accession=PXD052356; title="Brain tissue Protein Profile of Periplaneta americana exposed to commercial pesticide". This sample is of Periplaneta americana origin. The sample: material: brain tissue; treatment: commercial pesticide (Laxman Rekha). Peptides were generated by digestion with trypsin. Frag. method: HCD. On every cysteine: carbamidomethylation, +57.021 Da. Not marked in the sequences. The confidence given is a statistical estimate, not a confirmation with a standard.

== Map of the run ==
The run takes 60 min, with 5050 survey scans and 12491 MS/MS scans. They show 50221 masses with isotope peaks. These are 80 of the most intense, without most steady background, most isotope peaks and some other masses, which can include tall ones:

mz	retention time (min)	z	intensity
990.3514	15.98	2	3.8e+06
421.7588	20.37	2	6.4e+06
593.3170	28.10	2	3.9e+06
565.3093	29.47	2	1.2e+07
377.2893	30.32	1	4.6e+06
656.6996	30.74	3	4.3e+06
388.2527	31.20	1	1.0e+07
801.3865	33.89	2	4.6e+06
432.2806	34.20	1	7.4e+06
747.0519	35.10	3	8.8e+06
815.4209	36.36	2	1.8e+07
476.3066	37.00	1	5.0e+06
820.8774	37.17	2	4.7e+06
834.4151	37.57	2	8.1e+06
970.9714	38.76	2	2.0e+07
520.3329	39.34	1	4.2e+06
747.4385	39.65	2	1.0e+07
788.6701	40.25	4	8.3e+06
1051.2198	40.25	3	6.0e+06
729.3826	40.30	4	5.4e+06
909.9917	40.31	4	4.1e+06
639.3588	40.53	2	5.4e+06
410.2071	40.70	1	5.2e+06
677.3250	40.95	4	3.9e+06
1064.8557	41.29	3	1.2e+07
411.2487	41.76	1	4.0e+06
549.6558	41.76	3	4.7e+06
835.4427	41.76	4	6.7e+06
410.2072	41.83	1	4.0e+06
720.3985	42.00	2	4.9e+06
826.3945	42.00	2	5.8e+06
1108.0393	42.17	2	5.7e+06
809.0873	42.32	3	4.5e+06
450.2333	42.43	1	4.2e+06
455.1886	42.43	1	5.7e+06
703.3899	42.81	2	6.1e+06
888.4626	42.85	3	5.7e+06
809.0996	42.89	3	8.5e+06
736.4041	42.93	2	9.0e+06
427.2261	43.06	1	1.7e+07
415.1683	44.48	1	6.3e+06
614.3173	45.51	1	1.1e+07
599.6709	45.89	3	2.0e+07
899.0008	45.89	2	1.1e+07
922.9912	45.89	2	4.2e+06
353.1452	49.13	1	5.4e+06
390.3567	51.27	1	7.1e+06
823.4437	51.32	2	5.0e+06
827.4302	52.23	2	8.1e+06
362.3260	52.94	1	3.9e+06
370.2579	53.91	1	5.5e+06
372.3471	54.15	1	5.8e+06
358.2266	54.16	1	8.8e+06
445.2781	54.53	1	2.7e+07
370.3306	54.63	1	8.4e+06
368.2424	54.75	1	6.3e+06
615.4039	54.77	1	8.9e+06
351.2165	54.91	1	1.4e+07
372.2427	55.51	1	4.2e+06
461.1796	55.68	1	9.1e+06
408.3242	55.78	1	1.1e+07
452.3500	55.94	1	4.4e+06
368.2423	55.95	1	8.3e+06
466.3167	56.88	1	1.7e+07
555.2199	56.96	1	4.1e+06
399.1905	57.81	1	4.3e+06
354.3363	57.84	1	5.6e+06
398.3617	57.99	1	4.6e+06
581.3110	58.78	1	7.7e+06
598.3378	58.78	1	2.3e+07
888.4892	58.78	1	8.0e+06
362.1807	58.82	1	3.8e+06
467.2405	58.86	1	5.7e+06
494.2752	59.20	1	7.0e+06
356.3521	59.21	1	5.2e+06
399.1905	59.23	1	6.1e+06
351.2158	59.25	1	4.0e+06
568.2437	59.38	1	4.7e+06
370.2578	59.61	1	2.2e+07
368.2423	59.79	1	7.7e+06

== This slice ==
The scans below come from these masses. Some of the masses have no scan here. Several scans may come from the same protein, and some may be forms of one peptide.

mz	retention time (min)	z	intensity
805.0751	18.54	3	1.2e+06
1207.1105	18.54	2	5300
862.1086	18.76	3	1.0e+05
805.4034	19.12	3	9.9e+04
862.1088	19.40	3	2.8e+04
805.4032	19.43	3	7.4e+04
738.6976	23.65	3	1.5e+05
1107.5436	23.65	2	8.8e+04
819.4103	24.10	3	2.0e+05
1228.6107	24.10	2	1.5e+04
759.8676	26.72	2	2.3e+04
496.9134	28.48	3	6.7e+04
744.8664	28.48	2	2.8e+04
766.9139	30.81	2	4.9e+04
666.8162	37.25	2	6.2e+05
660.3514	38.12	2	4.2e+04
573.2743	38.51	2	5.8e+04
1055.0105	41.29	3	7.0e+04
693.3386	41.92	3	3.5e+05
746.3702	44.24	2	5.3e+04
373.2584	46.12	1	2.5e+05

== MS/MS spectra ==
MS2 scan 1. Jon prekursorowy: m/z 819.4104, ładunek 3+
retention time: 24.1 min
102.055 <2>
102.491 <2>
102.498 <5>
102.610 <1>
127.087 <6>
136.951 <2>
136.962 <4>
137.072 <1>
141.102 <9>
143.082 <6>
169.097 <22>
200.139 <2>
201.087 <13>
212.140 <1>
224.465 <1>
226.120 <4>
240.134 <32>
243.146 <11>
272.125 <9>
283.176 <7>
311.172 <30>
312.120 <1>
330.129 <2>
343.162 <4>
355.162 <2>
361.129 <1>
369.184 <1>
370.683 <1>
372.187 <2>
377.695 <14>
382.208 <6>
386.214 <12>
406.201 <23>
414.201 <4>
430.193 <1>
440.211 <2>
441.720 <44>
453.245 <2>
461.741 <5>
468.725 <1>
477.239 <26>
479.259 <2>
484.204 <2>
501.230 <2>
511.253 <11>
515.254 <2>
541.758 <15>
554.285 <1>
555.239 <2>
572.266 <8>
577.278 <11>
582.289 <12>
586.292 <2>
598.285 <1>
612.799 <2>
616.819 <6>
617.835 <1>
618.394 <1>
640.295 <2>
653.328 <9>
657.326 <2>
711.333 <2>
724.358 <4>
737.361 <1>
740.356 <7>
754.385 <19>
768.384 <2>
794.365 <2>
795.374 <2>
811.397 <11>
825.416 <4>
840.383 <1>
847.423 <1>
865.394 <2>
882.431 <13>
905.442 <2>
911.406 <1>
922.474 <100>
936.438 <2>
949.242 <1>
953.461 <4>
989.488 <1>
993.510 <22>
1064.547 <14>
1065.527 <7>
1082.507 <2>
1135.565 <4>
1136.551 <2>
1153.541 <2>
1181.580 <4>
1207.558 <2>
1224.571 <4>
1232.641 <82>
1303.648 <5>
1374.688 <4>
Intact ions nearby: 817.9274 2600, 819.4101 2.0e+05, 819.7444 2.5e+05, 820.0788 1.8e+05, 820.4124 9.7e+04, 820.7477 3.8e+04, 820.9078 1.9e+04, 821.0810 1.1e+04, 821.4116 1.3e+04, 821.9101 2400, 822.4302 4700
Candidate peptides:
1. [Carbamyl]-AKEEAPAAAAEAAPAAAPAPAAEPNR - 90%
Protein: Putative Per a 8 allergen variant (A0A2P0XIZ1)
Peak identities: {"102.055": "Imm-E", "141.102": "int(AP-28)", "143.082": "int(AA)", "169.097": "int(AP)", "201.087": "int(EA)", "226.120": "b2-17", "240.134": "int(APA)", "243.146": "b2", "272.125": "int(AAE)", "311.172": "int(APAA)", "312.120": "int(EEA-18)", "330.129": "int(EEA)", "343.162": "int(AAAE)", "355.162": "b3-17", "369.184": "y3-17", "370.683": "b7(2+)", "372.187": "b3", "377.695": "y7(2+)", "382.208": "int(PAAAA)", "386.214": "y3", "406.201": "b8(2+)", "441.720": "b9(2+)", "461.741": "y9(2+)", "468.725": "b10-17(2+)", "477.239": "b10(2+)", "479.259": "int(PAAAPA)", "484.204": "b4-17", "501.230": "b4", "511.253": "int(PAAAAE)", "515.254": "y4", "541.758": "b11(2+)", "555.239": "b5-17", "572.266": "b5", "577.278": "b12(2+)", "586.292": "y5", "612.799": "b13(2+)", "616.819": "y13(2+)", "640.295": "y6-17", "657.326": "y6", "737.361": "y7-17", "740.356": "b7", "754.385": "y7", "794.365": "b8-17", "811.397": "b8", "825.416": "y8", "865.394": "b9-17", "882.431": "b9", "905.442": "y9-17", "922.474": "y9", "936.438": "b10-17", "953.461": "b10", "993.510": "y10", "1064.547": "y11", "1082.507": "b11", "1153.541": "b12", "1207.558": "b13-17", "1224.571": "b13", "1232.641": "y13"}

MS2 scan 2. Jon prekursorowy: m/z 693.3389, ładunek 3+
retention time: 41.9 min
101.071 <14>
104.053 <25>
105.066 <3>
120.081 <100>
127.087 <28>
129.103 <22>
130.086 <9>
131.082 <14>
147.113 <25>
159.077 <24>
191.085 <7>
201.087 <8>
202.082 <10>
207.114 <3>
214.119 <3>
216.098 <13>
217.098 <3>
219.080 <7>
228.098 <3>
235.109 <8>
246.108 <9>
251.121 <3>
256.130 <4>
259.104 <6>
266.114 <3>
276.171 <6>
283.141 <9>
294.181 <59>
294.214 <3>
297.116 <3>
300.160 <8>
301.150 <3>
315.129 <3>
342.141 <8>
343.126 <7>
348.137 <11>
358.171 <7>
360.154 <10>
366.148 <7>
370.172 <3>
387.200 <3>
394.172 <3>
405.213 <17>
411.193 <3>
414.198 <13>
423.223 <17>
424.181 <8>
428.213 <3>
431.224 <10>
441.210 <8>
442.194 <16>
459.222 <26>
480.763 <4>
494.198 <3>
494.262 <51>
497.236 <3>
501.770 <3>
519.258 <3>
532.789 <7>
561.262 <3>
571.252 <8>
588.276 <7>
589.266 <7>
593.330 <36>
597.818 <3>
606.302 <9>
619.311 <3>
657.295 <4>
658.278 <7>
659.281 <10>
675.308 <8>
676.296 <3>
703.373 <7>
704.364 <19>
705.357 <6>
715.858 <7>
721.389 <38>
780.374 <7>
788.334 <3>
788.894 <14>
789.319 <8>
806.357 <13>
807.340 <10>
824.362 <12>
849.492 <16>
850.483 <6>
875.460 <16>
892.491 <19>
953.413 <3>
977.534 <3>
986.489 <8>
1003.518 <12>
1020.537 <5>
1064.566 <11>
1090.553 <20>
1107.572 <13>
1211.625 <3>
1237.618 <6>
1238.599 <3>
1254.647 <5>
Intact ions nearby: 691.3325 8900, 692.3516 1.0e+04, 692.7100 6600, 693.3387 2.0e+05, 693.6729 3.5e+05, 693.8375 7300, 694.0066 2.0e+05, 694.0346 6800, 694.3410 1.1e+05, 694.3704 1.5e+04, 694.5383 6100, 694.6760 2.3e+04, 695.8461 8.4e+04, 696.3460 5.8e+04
Candidate peptides: not identified

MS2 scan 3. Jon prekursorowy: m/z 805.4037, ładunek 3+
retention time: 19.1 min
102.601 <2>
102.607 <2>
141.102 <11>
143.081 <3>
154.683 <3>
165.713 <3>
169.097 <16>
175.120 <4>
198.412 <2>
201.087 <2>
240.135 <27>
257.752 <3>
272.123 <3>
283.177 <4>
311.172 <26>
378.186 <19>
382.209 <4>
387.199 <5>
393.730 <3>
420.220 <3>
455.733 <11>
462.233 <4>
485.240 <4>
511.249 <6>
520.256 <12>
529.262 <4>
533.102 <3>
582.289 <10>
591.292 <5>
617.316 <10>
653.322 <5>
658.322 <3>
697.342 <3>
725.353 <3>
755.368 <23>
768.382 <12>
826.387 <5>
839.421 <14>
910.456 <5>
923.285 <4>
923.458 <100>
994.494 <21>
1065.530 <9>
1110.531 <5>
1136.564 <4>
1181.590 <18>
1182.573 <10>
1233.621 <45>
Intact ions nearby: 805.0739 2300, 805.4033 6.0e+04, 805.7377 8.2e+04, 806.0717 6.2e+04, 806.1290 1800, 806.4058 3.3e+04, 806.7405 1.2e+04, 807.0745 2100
Candidate peptides:
1. AKEEAPAAAAEAAPAAAPAPAAEPN[Deamidated]R - 98%
Protein: Putative Per a 8 allergen variant (A0A2P0XIZ1)
Peak identities: {"141.102": "int(AP-28)", "143.081": "int(AA)", "169.097": "int(AP)", "175.120": "y1", "201.087": "int(EA)", "240.135": "int(APA)", "272.123": "int(AAE)", "311.172": "b3-18", "378.186": "y7(2+)", "382.209": "int(PAAAA)", "387.199": "y3", "420.220": "b9(2+)", "455.733": "b10(2+)", "462.233": "y9(2+)", "511.249": "b5-18", "520.256": "b11(2+)", "529.262": "b5", "582.289": "b13-18(2+)", "591.292": "b13(2+)", "617.316": "y13(2+)", "658.322": "y6", "697.342": "b7", "755.368": "y7", "768.382": "b8", "839.421": "b9", "910.456": "b10", "923.458": "y9", "994.494": "y10", "1065.530": "y11", "1110.531": "b12", "1136.564": "y12", "1181.590": "b13", "1233.621": "y13"}

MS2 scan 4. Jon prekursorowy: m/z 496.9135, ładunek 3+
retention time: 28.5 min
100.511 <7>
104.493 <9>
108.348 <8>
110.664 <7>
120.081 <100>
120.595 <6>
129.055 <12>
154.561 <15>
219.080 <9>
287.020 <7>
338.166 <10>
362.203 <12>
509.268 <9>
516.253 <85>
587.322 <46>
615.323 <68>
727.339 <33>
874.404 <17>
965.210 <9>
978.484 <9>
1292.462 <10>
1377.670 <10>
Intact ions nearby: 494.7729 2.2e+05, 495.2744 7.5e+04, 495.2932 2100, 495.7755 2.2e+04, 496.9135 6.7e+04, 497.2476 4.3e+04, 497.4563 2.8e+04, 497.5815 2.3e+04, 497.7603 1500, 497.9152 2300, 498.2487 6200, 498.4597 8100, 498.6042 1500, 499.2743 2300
Candidate peptides:
1. RTGSNVFSMFSQK - 90%
Protein: Putative Per a 8 allergen variant (A0A2P0XIZ1)
Peak identities: {"120.081": "Imm-F", "219.080": "int(SM)", "362.203": "y3", "509.268": "y4", "516.253": "b5", "587.322": "a6", "615.323": "b6", "727.339": "y6", "874.404": "y7"}

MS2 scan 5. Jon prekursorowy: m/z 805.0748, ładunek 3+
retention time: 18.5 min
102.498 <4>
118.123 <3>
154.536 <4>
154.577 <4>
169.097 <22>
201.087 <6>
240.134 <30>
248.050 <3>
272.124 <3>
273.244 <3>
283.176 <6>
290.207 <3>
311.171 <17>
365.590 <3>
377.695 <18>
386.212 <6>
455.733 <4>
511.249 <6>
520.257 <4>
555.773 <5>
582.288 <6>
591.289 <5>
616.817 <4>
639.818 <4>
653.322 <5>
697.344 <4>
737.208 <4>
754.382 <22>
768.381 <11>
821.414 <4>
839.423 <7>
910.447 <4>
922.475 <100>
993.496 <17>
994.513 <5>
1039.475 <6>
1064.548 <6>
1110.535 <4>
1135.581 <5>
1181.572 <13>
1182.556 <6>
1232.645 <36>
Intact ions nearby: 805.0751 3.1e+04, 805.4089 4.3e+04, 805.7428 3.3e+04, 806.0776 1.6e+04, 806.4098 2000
Relative to scan 3, this peptide measures about 0.99 Da lighter. Recurring here: scan 3's b8, b9, b10, b10(2+), b11(2+), b12, b13 and b13(2+). Shifted by that mass, divided by the ion's charge: scan 3's y3 to 386.212, y7 to 754.382, y7(2+) to 377.695, y9 to 922.475, y10 to 993.496.
Candidate peptides:
1. AKEEAPAAAAEAAPAAAPAPAAEPNR - 99%
Protein: Putative Per a 8 allergen variant (A0A2P0XIZ1)
Peak identities: {"169.097": "int(AP)", "201.087": "int(EA)", "240.134": "int(APA)", "272.124": "int(AAE)", "311.171": "b3-18", "377.695": "y7(2+)", "386.212": "y3", "455.733": "b10(2+)", "511.249": "b5-18", "520.257": "b11(2+)", "555.773": "b12(2+)", "582.288": "b13-18(2+)", "591.289": "b13(2+)", "616.817": "y13(2+)", "639.818": "b14(2+)", "697.344": "b7", "754.382": "y7", "768.381": "b8", "821.414": "b9-18", "839.423": "b9", "910.447": "b10", "922.475": "y9", "993.496": "y10", "1064.548": "y11", "1110.535": "b12", "1135.581": "y12", "1181.572": "b13", "1232.645": "y13"}

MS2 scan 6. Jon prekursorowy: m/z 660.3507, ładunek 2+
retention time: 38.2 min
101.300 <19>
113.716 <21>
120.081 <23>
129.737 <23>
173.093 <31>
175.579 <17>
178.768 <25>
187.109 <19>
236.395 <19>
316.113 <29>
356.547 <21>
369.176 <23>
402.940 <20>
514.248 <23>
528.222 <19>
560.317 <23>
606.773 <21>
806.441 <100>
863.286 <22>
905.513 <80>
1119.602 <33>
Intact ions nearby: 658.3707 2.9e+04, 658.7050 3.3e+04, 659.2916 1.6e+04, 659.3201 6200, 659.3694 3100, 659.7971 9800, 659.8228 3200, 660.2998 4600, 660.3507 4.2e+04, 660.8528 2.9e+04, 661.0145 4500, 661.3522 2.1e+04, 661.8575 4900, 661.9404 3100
Candidate peptides:
1. EADVVVNFASLR - 75%
2. none of these - 25%
Protein: ATP citrate synthase (ANN_08374, A0ABQ8T3H1), if the peptide is right
Peak identities: {"120.081": "Imm-F", "173.093": "a2", "316.113": "b3", "514.248": "b5", "560.317": "y10(2+)", "806.441": "y7", "905.513": "y8", "1119.602": "y10"}

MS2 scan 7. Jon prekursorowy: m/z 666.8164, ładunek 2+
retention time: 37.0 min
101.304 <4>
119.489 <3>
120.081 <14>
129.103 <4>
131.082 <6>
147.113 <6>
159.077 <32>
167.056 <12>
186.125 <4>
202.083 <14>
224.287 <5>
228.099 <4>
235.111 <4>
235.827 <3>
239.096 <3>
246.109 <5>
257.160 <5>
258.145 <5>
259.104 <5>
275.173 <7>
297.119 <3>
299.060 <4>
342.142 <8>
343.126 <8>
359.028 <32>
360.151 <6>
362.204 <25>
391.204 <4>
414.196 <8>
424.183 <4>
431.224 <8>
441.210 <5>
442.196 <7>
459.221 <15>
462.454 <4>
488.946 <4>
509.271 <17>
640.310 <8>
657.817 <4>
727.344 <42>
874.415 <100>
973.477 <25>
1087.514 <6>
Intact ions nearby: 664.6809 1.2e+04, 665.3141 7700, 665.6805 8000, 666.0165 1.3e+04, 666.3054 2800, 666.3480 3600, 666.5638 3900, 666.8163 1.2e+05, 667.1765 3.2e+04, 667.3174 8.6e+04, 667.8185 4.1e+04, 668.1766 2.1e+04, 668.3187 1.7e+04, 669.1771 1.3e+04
Relative to scan 4, this peptide measures about 156.10 Da lighter. Recurring here: scan 4's y3, y4, y6 and y7. Shifted by that mass: that scan's b5 to 360.151 (b4 here), b6 to 459.221 (b5 here).
Candidate peptides:
1. TGSNVFSMFSQK - 99%
Protein: Putative Per a 8 allergen variant (A0A2P0XIZ1)
Peak identities: {"120.081": "Imm-F", "129.103": "y1-18", "131.082": "a2", "147.113": "y1", "159.077": "b2", "202.083": "int(SN)", "228.099": "b3-18", "246.109": "b3", "257.160": "y2-18", "258.145": "y2-17", "259.104": "int(GSN)", "275.173": "y2", "342.142": "b4-18", "343.126": "b4-17", "360.151": "b4", "362.204": "y3", "431.224": "a5", "441.210": "b5-18", "442.196": "b5-17", "459.221": "b5", "509.271": "y4", "640.310": "y5", "657.817": "prec-18(2+)", "727.344": "y6", "874.415": "y7", "973.477": "y8"}

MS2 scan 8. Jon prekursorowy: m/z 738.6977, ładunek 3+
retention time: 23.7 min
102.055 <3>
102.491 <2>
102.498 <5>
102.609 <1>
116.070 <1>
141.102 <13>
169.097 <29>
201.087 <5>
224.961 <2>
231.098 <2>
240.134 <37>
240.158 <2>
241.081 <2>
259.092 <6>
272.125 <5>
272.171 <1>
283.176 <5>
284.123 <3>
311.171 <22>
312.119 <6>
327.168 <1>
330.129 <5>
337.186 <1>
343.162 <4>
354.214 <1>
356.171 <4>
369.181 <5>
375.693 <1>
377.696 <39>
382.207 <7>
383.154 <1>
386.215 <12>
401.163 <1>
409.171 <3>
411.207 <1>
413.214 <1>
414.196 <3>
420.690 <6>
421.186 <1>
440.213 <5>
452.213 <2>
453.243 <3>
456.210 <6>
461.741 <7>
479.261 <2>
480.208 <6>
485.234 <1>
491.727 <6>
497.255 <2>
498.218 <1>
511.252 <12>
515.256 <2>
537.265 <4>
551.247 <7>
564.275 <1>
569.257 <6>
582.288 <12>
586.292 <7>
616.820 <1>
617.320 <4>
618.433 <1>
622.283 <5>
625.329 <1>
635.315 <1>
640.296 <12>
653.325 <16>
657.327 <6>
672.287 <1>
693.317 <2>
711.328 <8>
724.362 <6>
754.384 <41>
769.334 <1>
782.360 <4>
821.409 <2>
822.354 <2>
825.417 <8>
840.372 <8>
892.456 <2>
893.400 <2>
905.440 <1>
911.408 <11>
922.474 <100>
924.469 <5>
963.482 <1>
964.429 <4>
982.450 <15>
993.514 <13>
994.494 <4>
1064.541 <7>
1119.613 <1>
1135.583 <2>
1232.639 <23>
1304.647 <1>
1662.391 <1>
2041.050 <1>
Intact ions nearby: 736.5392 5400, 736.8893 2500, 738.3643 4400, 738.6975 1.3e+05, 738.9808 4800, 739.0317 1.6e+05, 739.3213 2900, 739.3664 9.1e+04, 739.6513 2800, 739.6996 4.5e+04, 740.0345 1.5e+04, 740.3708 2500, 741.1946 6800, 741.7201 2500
Relative to scan 5, the neutral mass is about 199.13 Da lighter. Recurring here: that scan's y7, y7(2+), y9, y10, y11, y12, y13 and y13(2+). Shifted by that mass: that scan's b7 to 498.218 (b5 here), b8 to 569.257 (b6 here), b9 to 640.296 (b7 here), b10 to 711.328 (b8 here), b12 to 911.408 (b10 here).
Candidate peptides:
1. EEAPAAAAEAAPAAAPAPAAEPNR - 99%
Protein: Putative Per a 8 allergen variant (A0A2P0XIZ1)
Peak identities: {"102.055": "a1", "141.102": "int(AP-28)", "169.097": "int(AP)", "201.087": "int(EA)", "231.098": "a2", "240.134": "int(APA)", "241.081": "b2-18", "259.092": "b2", "272.125": "int(AAE)", "311.171": "int(APAA)", "312.119": "b3-18", "330.129": "b3", "337.186": "int(APAP)", "343.162": "int(AAAE)", "369.181": "y7-17(2+)", "377.696": "y7(2+)", "382.207": "int(PAAAA)", "386.215": "y3", "409.171": "b4-18", "413.214": "y8(2+)", "461.741": "y9(2+)", "479.261": "int(PAAAPA)", "480.208": "b5-18", "497.255": "y10(2+)", "498.218": "b5", "511.252": "int(PAAAAE)", "515.256": "y4", "537.265": "int(PAPAAE)", "551.247": "b6-18", "569.257": "b6", "586.292": "y5", "616.820": "y13(2+)", "622.283": "b7-18", "640.296": "b7", "657.327": "y6", "693.317": "b8-18", "711.328": "b8", "754.384": "y7", "822.354": "b9-18", "825.417": "y8", "840.372": "b9", "893.400": "b10-18", "905.440": "y9-17", "911.408": "b10", "922.474": "y9", "964.429": "b11-18", "982.450": "b11", "993.514": "y10", "1064.541": "y11", "1135.583": "y12", "1232.639": "y13"}

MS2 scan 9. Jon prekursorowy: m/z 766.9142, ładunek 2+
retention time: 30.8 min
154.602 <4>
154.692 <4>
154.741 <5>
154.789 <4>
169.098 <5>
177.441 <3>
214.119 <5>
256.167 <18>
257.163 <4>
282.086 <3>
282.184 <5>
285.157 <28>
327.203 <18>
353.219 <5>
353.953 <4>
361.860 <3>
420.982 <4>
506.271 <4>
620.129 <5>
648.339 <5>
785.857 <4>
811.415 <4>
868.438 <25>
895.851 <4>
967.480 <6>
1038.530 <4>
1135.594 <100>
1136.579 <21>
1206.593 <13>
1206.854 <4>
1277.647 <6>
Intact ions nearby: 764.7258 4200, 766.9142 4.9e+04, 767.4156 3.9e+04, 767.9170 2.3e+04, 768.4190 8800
Candidate peptides:
1. AAIAAPAVGYAAPYAR - 99%
Protein: Uncharacterized protein (ANN_13475, A0ABQ8TLQ1)
Peak identities: {"169.098": "int(AP)", "256.167": "b3", "327.203": "b4", "353.219": "int(IAAP)", "506.271": "y4", "648.339": "y6", "811.415": "y7", "868.438": "y8", "1038.530": "y10", "1135.594": "y11", "1277.647": "y13"}

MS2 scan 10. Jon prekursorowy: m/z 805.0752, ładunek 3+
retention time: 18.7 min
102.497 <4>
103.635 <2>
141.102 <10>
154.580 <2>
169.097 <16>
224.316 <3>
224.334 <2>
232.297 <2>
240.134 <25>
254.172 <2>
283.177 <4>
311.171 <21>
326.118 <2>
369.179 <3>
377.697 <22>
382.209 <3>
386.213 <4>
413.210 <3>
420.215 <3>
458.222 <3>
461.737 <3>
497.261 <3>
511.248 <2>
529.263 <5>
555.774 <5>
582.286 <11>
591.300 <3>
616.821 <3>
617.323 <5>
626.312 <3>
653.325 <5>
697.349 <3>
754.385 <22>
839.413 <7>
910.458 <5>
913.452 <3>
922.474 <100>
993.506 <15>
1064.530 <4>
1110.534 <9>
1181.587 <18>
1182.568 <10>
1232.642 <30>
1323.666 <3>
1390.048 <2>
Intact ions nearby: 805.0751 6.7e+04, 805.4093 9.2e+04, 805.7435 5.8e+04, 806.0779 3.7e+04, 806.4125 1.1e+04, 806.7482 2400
The same precursor as scan 5 and at about the same time. Shared peaks include that scan's y3, y7, y7(2+), y9, y10, y11, y13 and y13(2+).
Candidate peptides:
1. AKEEAPAAAAEAAPAAAPAPAAEPNR - 99%
Protein: Putative Per a 8 allergen variant (A0A2P0XIZ1)
Peak identities: {"141.102": "int(AP-28)", "169.097": "int(AP)", "240.134": "int(APA)", "311.171": "b3-18", "369.179": "y7-17(2+)", "377.697": "y7(2+)", "382.209": "int(PAAAA)", "386.213": "y3", "413.210": "y8(2+)", "420.215": "b9(2+)", "458.222": "b4", "461.737": "y9(2+)", "497.261": "y10(2+)", "511.248": "b5-18", "529.263": "b5", "555.774": "b12(2+)", "582.286": "b13-18(2+)", "591.300": "b13(2+)", "616.821": "y13(2+)", "626.312": "b6", "697.349": "b7", "754.385": "y7", "839.413": "b9", "910.458": "b10", "922.474": "y9", "993.506": "y10", "1064.530": "y11", "1110.534": "b12", "1181.587": "b13", "1232.642": "y13"}

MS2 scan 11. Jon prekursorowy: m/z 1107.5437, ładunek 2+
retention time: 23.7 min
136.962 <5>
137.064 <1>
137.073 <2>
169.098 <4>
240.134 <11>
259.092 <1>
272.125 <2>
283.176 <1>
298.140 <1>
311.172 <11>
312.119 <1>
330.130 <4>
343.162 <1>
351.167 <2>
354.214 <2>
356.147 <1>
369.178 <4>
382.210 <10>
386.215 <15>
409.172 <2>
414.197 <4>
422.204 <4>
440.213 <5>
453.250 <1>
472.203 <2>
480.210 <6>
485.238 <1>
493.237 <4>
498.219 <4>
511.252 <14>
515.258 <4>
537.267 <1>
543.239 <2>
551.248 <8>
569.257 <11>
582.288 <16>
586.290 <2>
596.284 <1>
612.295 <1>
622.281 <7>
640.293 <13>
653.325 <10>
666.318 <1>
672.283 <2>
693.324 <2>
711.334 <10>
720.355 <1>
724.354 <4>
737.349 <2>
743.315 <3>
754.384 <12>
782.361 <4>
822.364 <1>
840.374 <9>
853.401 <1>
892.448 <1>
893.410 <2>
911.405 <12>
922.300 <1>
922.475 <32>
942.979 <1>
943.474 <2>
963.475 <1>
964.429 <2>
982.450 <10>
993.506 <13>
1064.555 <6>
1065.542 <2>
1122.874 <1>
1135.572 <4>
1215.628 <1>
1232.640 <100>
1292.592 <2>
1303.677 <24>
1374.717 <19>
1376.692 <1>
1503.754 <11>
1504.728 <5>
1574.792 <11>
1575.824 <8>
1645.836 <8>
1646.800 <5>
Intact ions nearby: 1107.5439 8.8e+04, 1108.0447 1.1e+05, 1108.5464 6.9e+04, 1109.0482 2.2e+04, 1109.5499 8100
Same neutral mass as scan 8, at another charge and at about the same time. Shared peaks include scan 8's y3, y4, y5, y7, y9, y10, y11 and y13.
Candidate peptides:
1. EEAPAAAAEAAPAAAPAPAAEPNR - 99%
Protein: Putative Per a 8 allergen variant (A0A2P0XIZ1)
Peak identities: {"169.098": "int(AP)", "240.134": "int(APA)", "259.092": "b2", "272.125": "int(AAE)", "298.140": "int(EAP)", "311.172": "int(APAA)", "312.119": "b3-18", "330.130": "b3", "343.162": "int(AAAE)", "369.178": "int(EAPA)", "382.210": "int(PAAAA)", "386.215": "y3", "409.172": "b4-18", "480.210": "b5-18", "498.219": "b5", "511.252": "int(PAAAAE)", "515.258": "y4", "537.267": "int(PAPAAE)", "551.248": "b6-18", "569.257": "b6", "586.290": "y5", "612.295": "a7", "622.281": "b7-18", "640.293": "b7", "693.324": "b8-18", "711.334": "b8", "754.384": "y7", "822.364": "b9-18", "840.374": "b9", "893.410": "b10-18", "911.405": "b10", "922.475": "y9", "942.979": "y21(2+)", "943.474": "y21(2+) isotope", "964.429": "b11-18", "982.450": "b11", "993.506": "y10", "1064.555": "y11", "1232.640": "y13", "1303.677": "y14", "1374.717": "y15", "1503.754": "y16", "1574.792": "y17", "1645.836": "y18"}

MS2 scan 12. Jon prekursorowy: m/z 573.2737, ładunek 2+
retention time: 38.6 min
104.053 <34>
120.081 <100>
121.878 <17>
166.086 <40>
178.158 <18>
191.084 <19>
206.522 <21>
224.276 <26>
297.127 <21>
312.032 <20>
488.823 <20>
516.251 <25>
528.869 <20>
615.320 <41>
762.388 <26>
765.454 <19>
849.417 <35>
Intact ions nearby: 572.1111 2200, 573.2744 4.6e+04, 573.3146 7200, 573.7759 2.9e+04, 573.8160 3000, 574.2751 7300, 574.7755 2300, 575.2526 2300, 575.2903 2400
Relative to scan 4, this peptide measures about 343.19 Da lighter. The peaks in common include that scan's b5 and b6. Shifted by that mass: scan 4's y4 to 166.086 (y1 here).
Candidate peptides:
1. RTGSNVFSMF - 99%
Protein: Putative Per a 8 allergen variant (A0A2P0XIZ1)
Peak identities: {"104.053": "Imm-M", "120.081": "Imm-F", "166.086": "y1", "297.127": "y2", "516.251": "b5", "615.320": "b6", "762.388": "b7", "849.417": "b8"}

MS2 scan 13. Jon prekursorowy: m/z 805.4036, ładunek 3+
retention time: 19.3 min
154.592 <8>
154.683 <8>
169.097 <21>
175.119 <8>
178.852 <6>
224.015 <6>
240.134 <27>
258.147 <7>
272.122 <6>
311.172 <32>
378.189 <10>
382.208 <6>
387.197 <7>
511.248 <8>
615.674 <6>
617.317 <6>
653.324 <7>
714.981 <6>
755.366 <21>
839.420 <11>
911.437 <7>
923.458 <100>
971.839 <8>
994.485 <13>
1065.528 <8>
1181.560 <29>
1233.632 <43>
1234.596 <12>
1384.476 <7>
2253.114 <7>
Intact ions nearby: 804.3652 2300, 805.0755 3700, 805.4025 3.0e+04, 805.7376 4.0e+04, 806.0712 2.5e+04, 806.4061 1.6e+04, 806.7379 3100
The same precursor as scan 3 and at about the same time. The peaks in common include scan 3's y3, y7, y7(2+), y9, y10, y11, y13 and y13(2+).
Candidate peptides:
1. AKEEAPAAAAEAAPAAAPAPAAEPN[Deamidated]R - 90%
Protein: Putative Per a 8 allergen variant (A0A2P0XIZ1)
Peak identities: {"169.097": "int(AP)", "175.119": "y1", "240.134": "int(APA)", "272.122": "int(AAE)", "311.172": "b3-18", "378.189": "y7(2+)", "382.208": "int(PAAAA)", "387.197": "y3", "511.248": "b5-18", "617.317": "y13(2+)", "755.366": "y7", "839.420": "b9", "923.458": "y9", "994.485": "y10", "1065.528": "y11", "1181.560": "b13", "1233.632": "y13"}

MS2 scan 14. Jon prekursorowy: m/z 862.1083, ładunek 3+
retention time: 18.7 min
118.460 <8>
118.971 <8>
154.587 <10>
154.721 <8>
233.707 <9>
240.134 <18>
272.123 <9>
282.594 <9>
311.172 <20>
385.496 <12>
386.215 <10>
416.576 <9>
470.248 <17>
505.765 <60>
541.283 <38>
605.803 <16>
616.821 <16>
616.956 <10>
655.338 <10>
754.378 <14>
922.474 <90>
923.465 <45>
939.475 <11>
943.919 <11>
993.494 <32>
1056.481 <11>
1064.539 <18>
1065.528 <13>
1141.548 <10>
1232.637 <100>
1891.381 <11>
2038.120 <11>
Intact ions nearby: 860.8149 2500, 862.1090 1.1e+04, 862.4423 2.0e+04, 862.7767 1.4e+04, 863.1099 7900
Candidate peptides:
1. K[Carbamyl]AKEEAPAAAAEAAPAAAPAPAAEPNR - 30%
2. [Carbamyl]-KAKEEAPAAAAEAAPAAAPAPAAEPNR - 5%
3. none of these - 65%
Localization is not certain.
Protein: Putative Per a 8 allergen variant (A0A2P0XIZ1), if the peptide is right
Peak identities (first sequence): {"240.134": "int(APA)", "272.123": "int(AAE)", "311.172": "int(APAA)", "386.215": "y3", "470.248": "b9(2+)", "505.765": "b10(2+)", "541.283": "b11(2+)", "605.803": "b12(2+)", "616.821": "y13(2+)", "754.378": "y7", "922.474": "y9", "939.475": "b9", "993.494": "y10", "1064.539": "y11", "1232.637": "y13"}

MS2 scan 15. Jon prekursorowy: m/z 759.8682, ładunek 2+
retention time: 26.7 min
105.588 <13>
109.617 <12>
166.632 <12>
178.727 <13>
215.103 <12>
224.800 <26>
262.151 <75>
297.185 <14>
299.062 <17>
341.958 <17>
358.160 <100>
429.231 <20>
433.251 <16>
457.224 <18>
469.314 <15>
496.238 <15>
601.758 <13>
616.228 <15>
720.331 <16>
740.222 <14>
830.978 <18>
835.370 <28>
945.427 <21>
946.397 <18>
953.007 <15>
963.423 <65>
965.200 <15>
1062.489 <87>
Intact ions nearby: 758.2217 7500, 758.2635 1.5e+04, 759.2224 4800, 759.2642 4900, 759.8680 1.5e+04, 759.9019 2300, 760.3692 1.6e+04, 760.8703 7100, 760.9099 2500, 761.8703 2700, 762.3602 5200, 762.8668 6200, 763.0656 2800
Candidate peptides:
1. LEDVVQDTEIDSR - 90%
Protein: CREG-like beta-barrel domain-containing protein (ANN_20878, A0ABQ8SEZ8)
Peak identities: {"262.151": "y2", "358.160": "b3", "429.231": "a4", "457.224": "b4", "720.331": "y6", "835.370": "y7", "945.427": "y8-18", "946.397": "y8-17", "963.423": "y8", "1062.489": "y9"}

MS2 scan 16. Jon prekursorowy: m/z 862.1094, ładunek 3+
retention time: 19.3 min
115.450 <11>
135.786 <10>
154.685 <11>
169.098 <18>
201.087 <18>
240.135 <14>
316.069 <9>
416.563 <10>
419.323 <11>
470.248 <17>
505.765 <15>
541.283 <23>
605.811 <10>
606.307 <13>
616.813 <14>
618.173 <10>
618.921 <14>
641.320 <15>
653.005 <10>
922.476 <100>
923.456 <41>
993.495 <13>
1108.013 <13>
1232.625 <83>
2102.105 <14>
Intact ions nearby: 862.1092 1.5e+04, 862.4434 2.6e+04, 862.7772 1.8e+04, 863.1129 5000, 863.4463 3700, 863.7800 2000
Candidate peptides:
1. K[Carbamyl]AKEEAPAAAAEAAPAAAPAPAAEPNR - 30%
2. none of these - 70%
Protein: Putative Per a 8 allergen variant (A0A2P0XIZ1), if the peptide is right
Peak identities: {"169.098": "int(AP)", "201.087": "int(EA)", "240.135": "int(APA)", "470.248": "b9(2+)", "505.765": "b10(2+)", "541.283": "b11(2+)", "605.811": "b12(2+)", "616.813": "y13(2+)", "641.320": "b13(2+)", "922.476": "y9", "993.495": "y10", "1232.625": "y13"}

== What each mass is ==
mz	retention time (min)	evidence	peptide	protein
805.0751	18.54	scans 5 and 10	AKEEAPAAAAEAAPAAAPAPAAEPNR	Putative Per a 8 allergen variant (A0A2P0XIZ1)
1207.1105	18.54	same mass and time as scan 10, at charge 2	AKEEAPAAAAEAAPAAAPAPAAEPNR	Putative Per a 8 allergen variant (A0A2P0XIZ1)
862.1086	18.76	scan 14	K[Carbamyl]AKEEAPAAAAEAAPAAAPAPAAEPNR (only a guess)	Putative Per a 8 allergen variant (A0A2P0XIZ1), if the peptide is right
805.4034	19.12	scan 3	AKEEAPAAAAEAAPAAAPAPAAEPN[Deamidated]R	Putative Per a 8 allergen variant (A0A2P0XIZ1)
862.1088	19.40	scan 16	K[Carbamyl]AKEEAPAAAAEAAPAAAPAPAAEPNR (only a guess)	Putative Per a 8 allergen variant (A0A2P0XIZ1), if the peptide is right
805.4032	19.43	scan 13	AKEEAPAAAAEAAPAAAPAPAAEPN[Deamidated]R	Putative Per a 8 allergen variant (A0A2P0XIZ1)
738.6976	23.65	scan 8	EEAPAAAAEAAPAAAPAPAAEPNR	Putative Per a 8 allergen variant (A0A2P0XIZ1)
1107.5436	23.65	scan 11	EEAPAAAAEAAPAAAPAPAAEPNR	Putative Per a 8 allergen variant (A0A2P0XIZ1)
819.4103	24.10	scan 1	[Carbamyl]-AKEEAPAAAAEAAPAAAPAPAAEPNR	Putative Per a 8 allergen variant (A0A2P0XIZ1)
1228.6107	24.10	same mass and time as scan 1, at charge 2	[Carbamyl]-AKEEAPAAAAEAAPAAAPAPAAEPNR	Putative Per a 8 allergen variant (A0A2P0XIZ1)
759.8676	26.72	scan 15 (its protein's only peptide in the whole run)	LEDVVQDTEIDSR	CREG-like beta-barrel domain-containing protein (A0ABQ8SEZ8) (rests on one peptide)
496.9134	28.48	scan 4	RTGSNVFSMFSQK	Putative Per a 8 allergen variant (A0A2P0XIZ1)
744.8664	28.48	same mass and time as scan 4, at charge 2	RTGSNVFSMFSQK	Putative Per a 8 allergen variant (A0A2P0XIZ1)
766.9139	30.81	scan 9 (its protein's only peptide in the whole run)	AAIAAPAVGYAAPYAR	Uncharacterized protein (A0ABQ8TLQ1) (rests on one peptide)
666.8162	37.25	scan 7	TGSNVFSMFSQK	Putative Per a 8 allergen variant (A0A2P0XIZ1)
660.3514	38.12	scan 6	EADVVVNFASLR (uncertain)	ATP citrate synthase (A0ABQ8T3H1), if the peptide is right
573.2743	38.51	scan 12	RTGSNVFSMF	Putative Per a 8 allergen variant (A0A2P0XIZ1)
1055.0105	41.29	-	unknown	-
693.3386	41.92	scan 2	unknown	-
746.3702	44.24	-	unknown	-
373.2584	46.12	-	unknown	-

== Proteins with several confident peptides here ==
- Scans 1, 3, 4, 5, 7, 8, 10, 11, 12 and 13: 5 peptides of Putative Per a 8 allergen variant (A0A2P0XIZ1). These scans cover residues 12-37 and 48-60 of its 208 residues. Scans 14 and 16 may belong here too.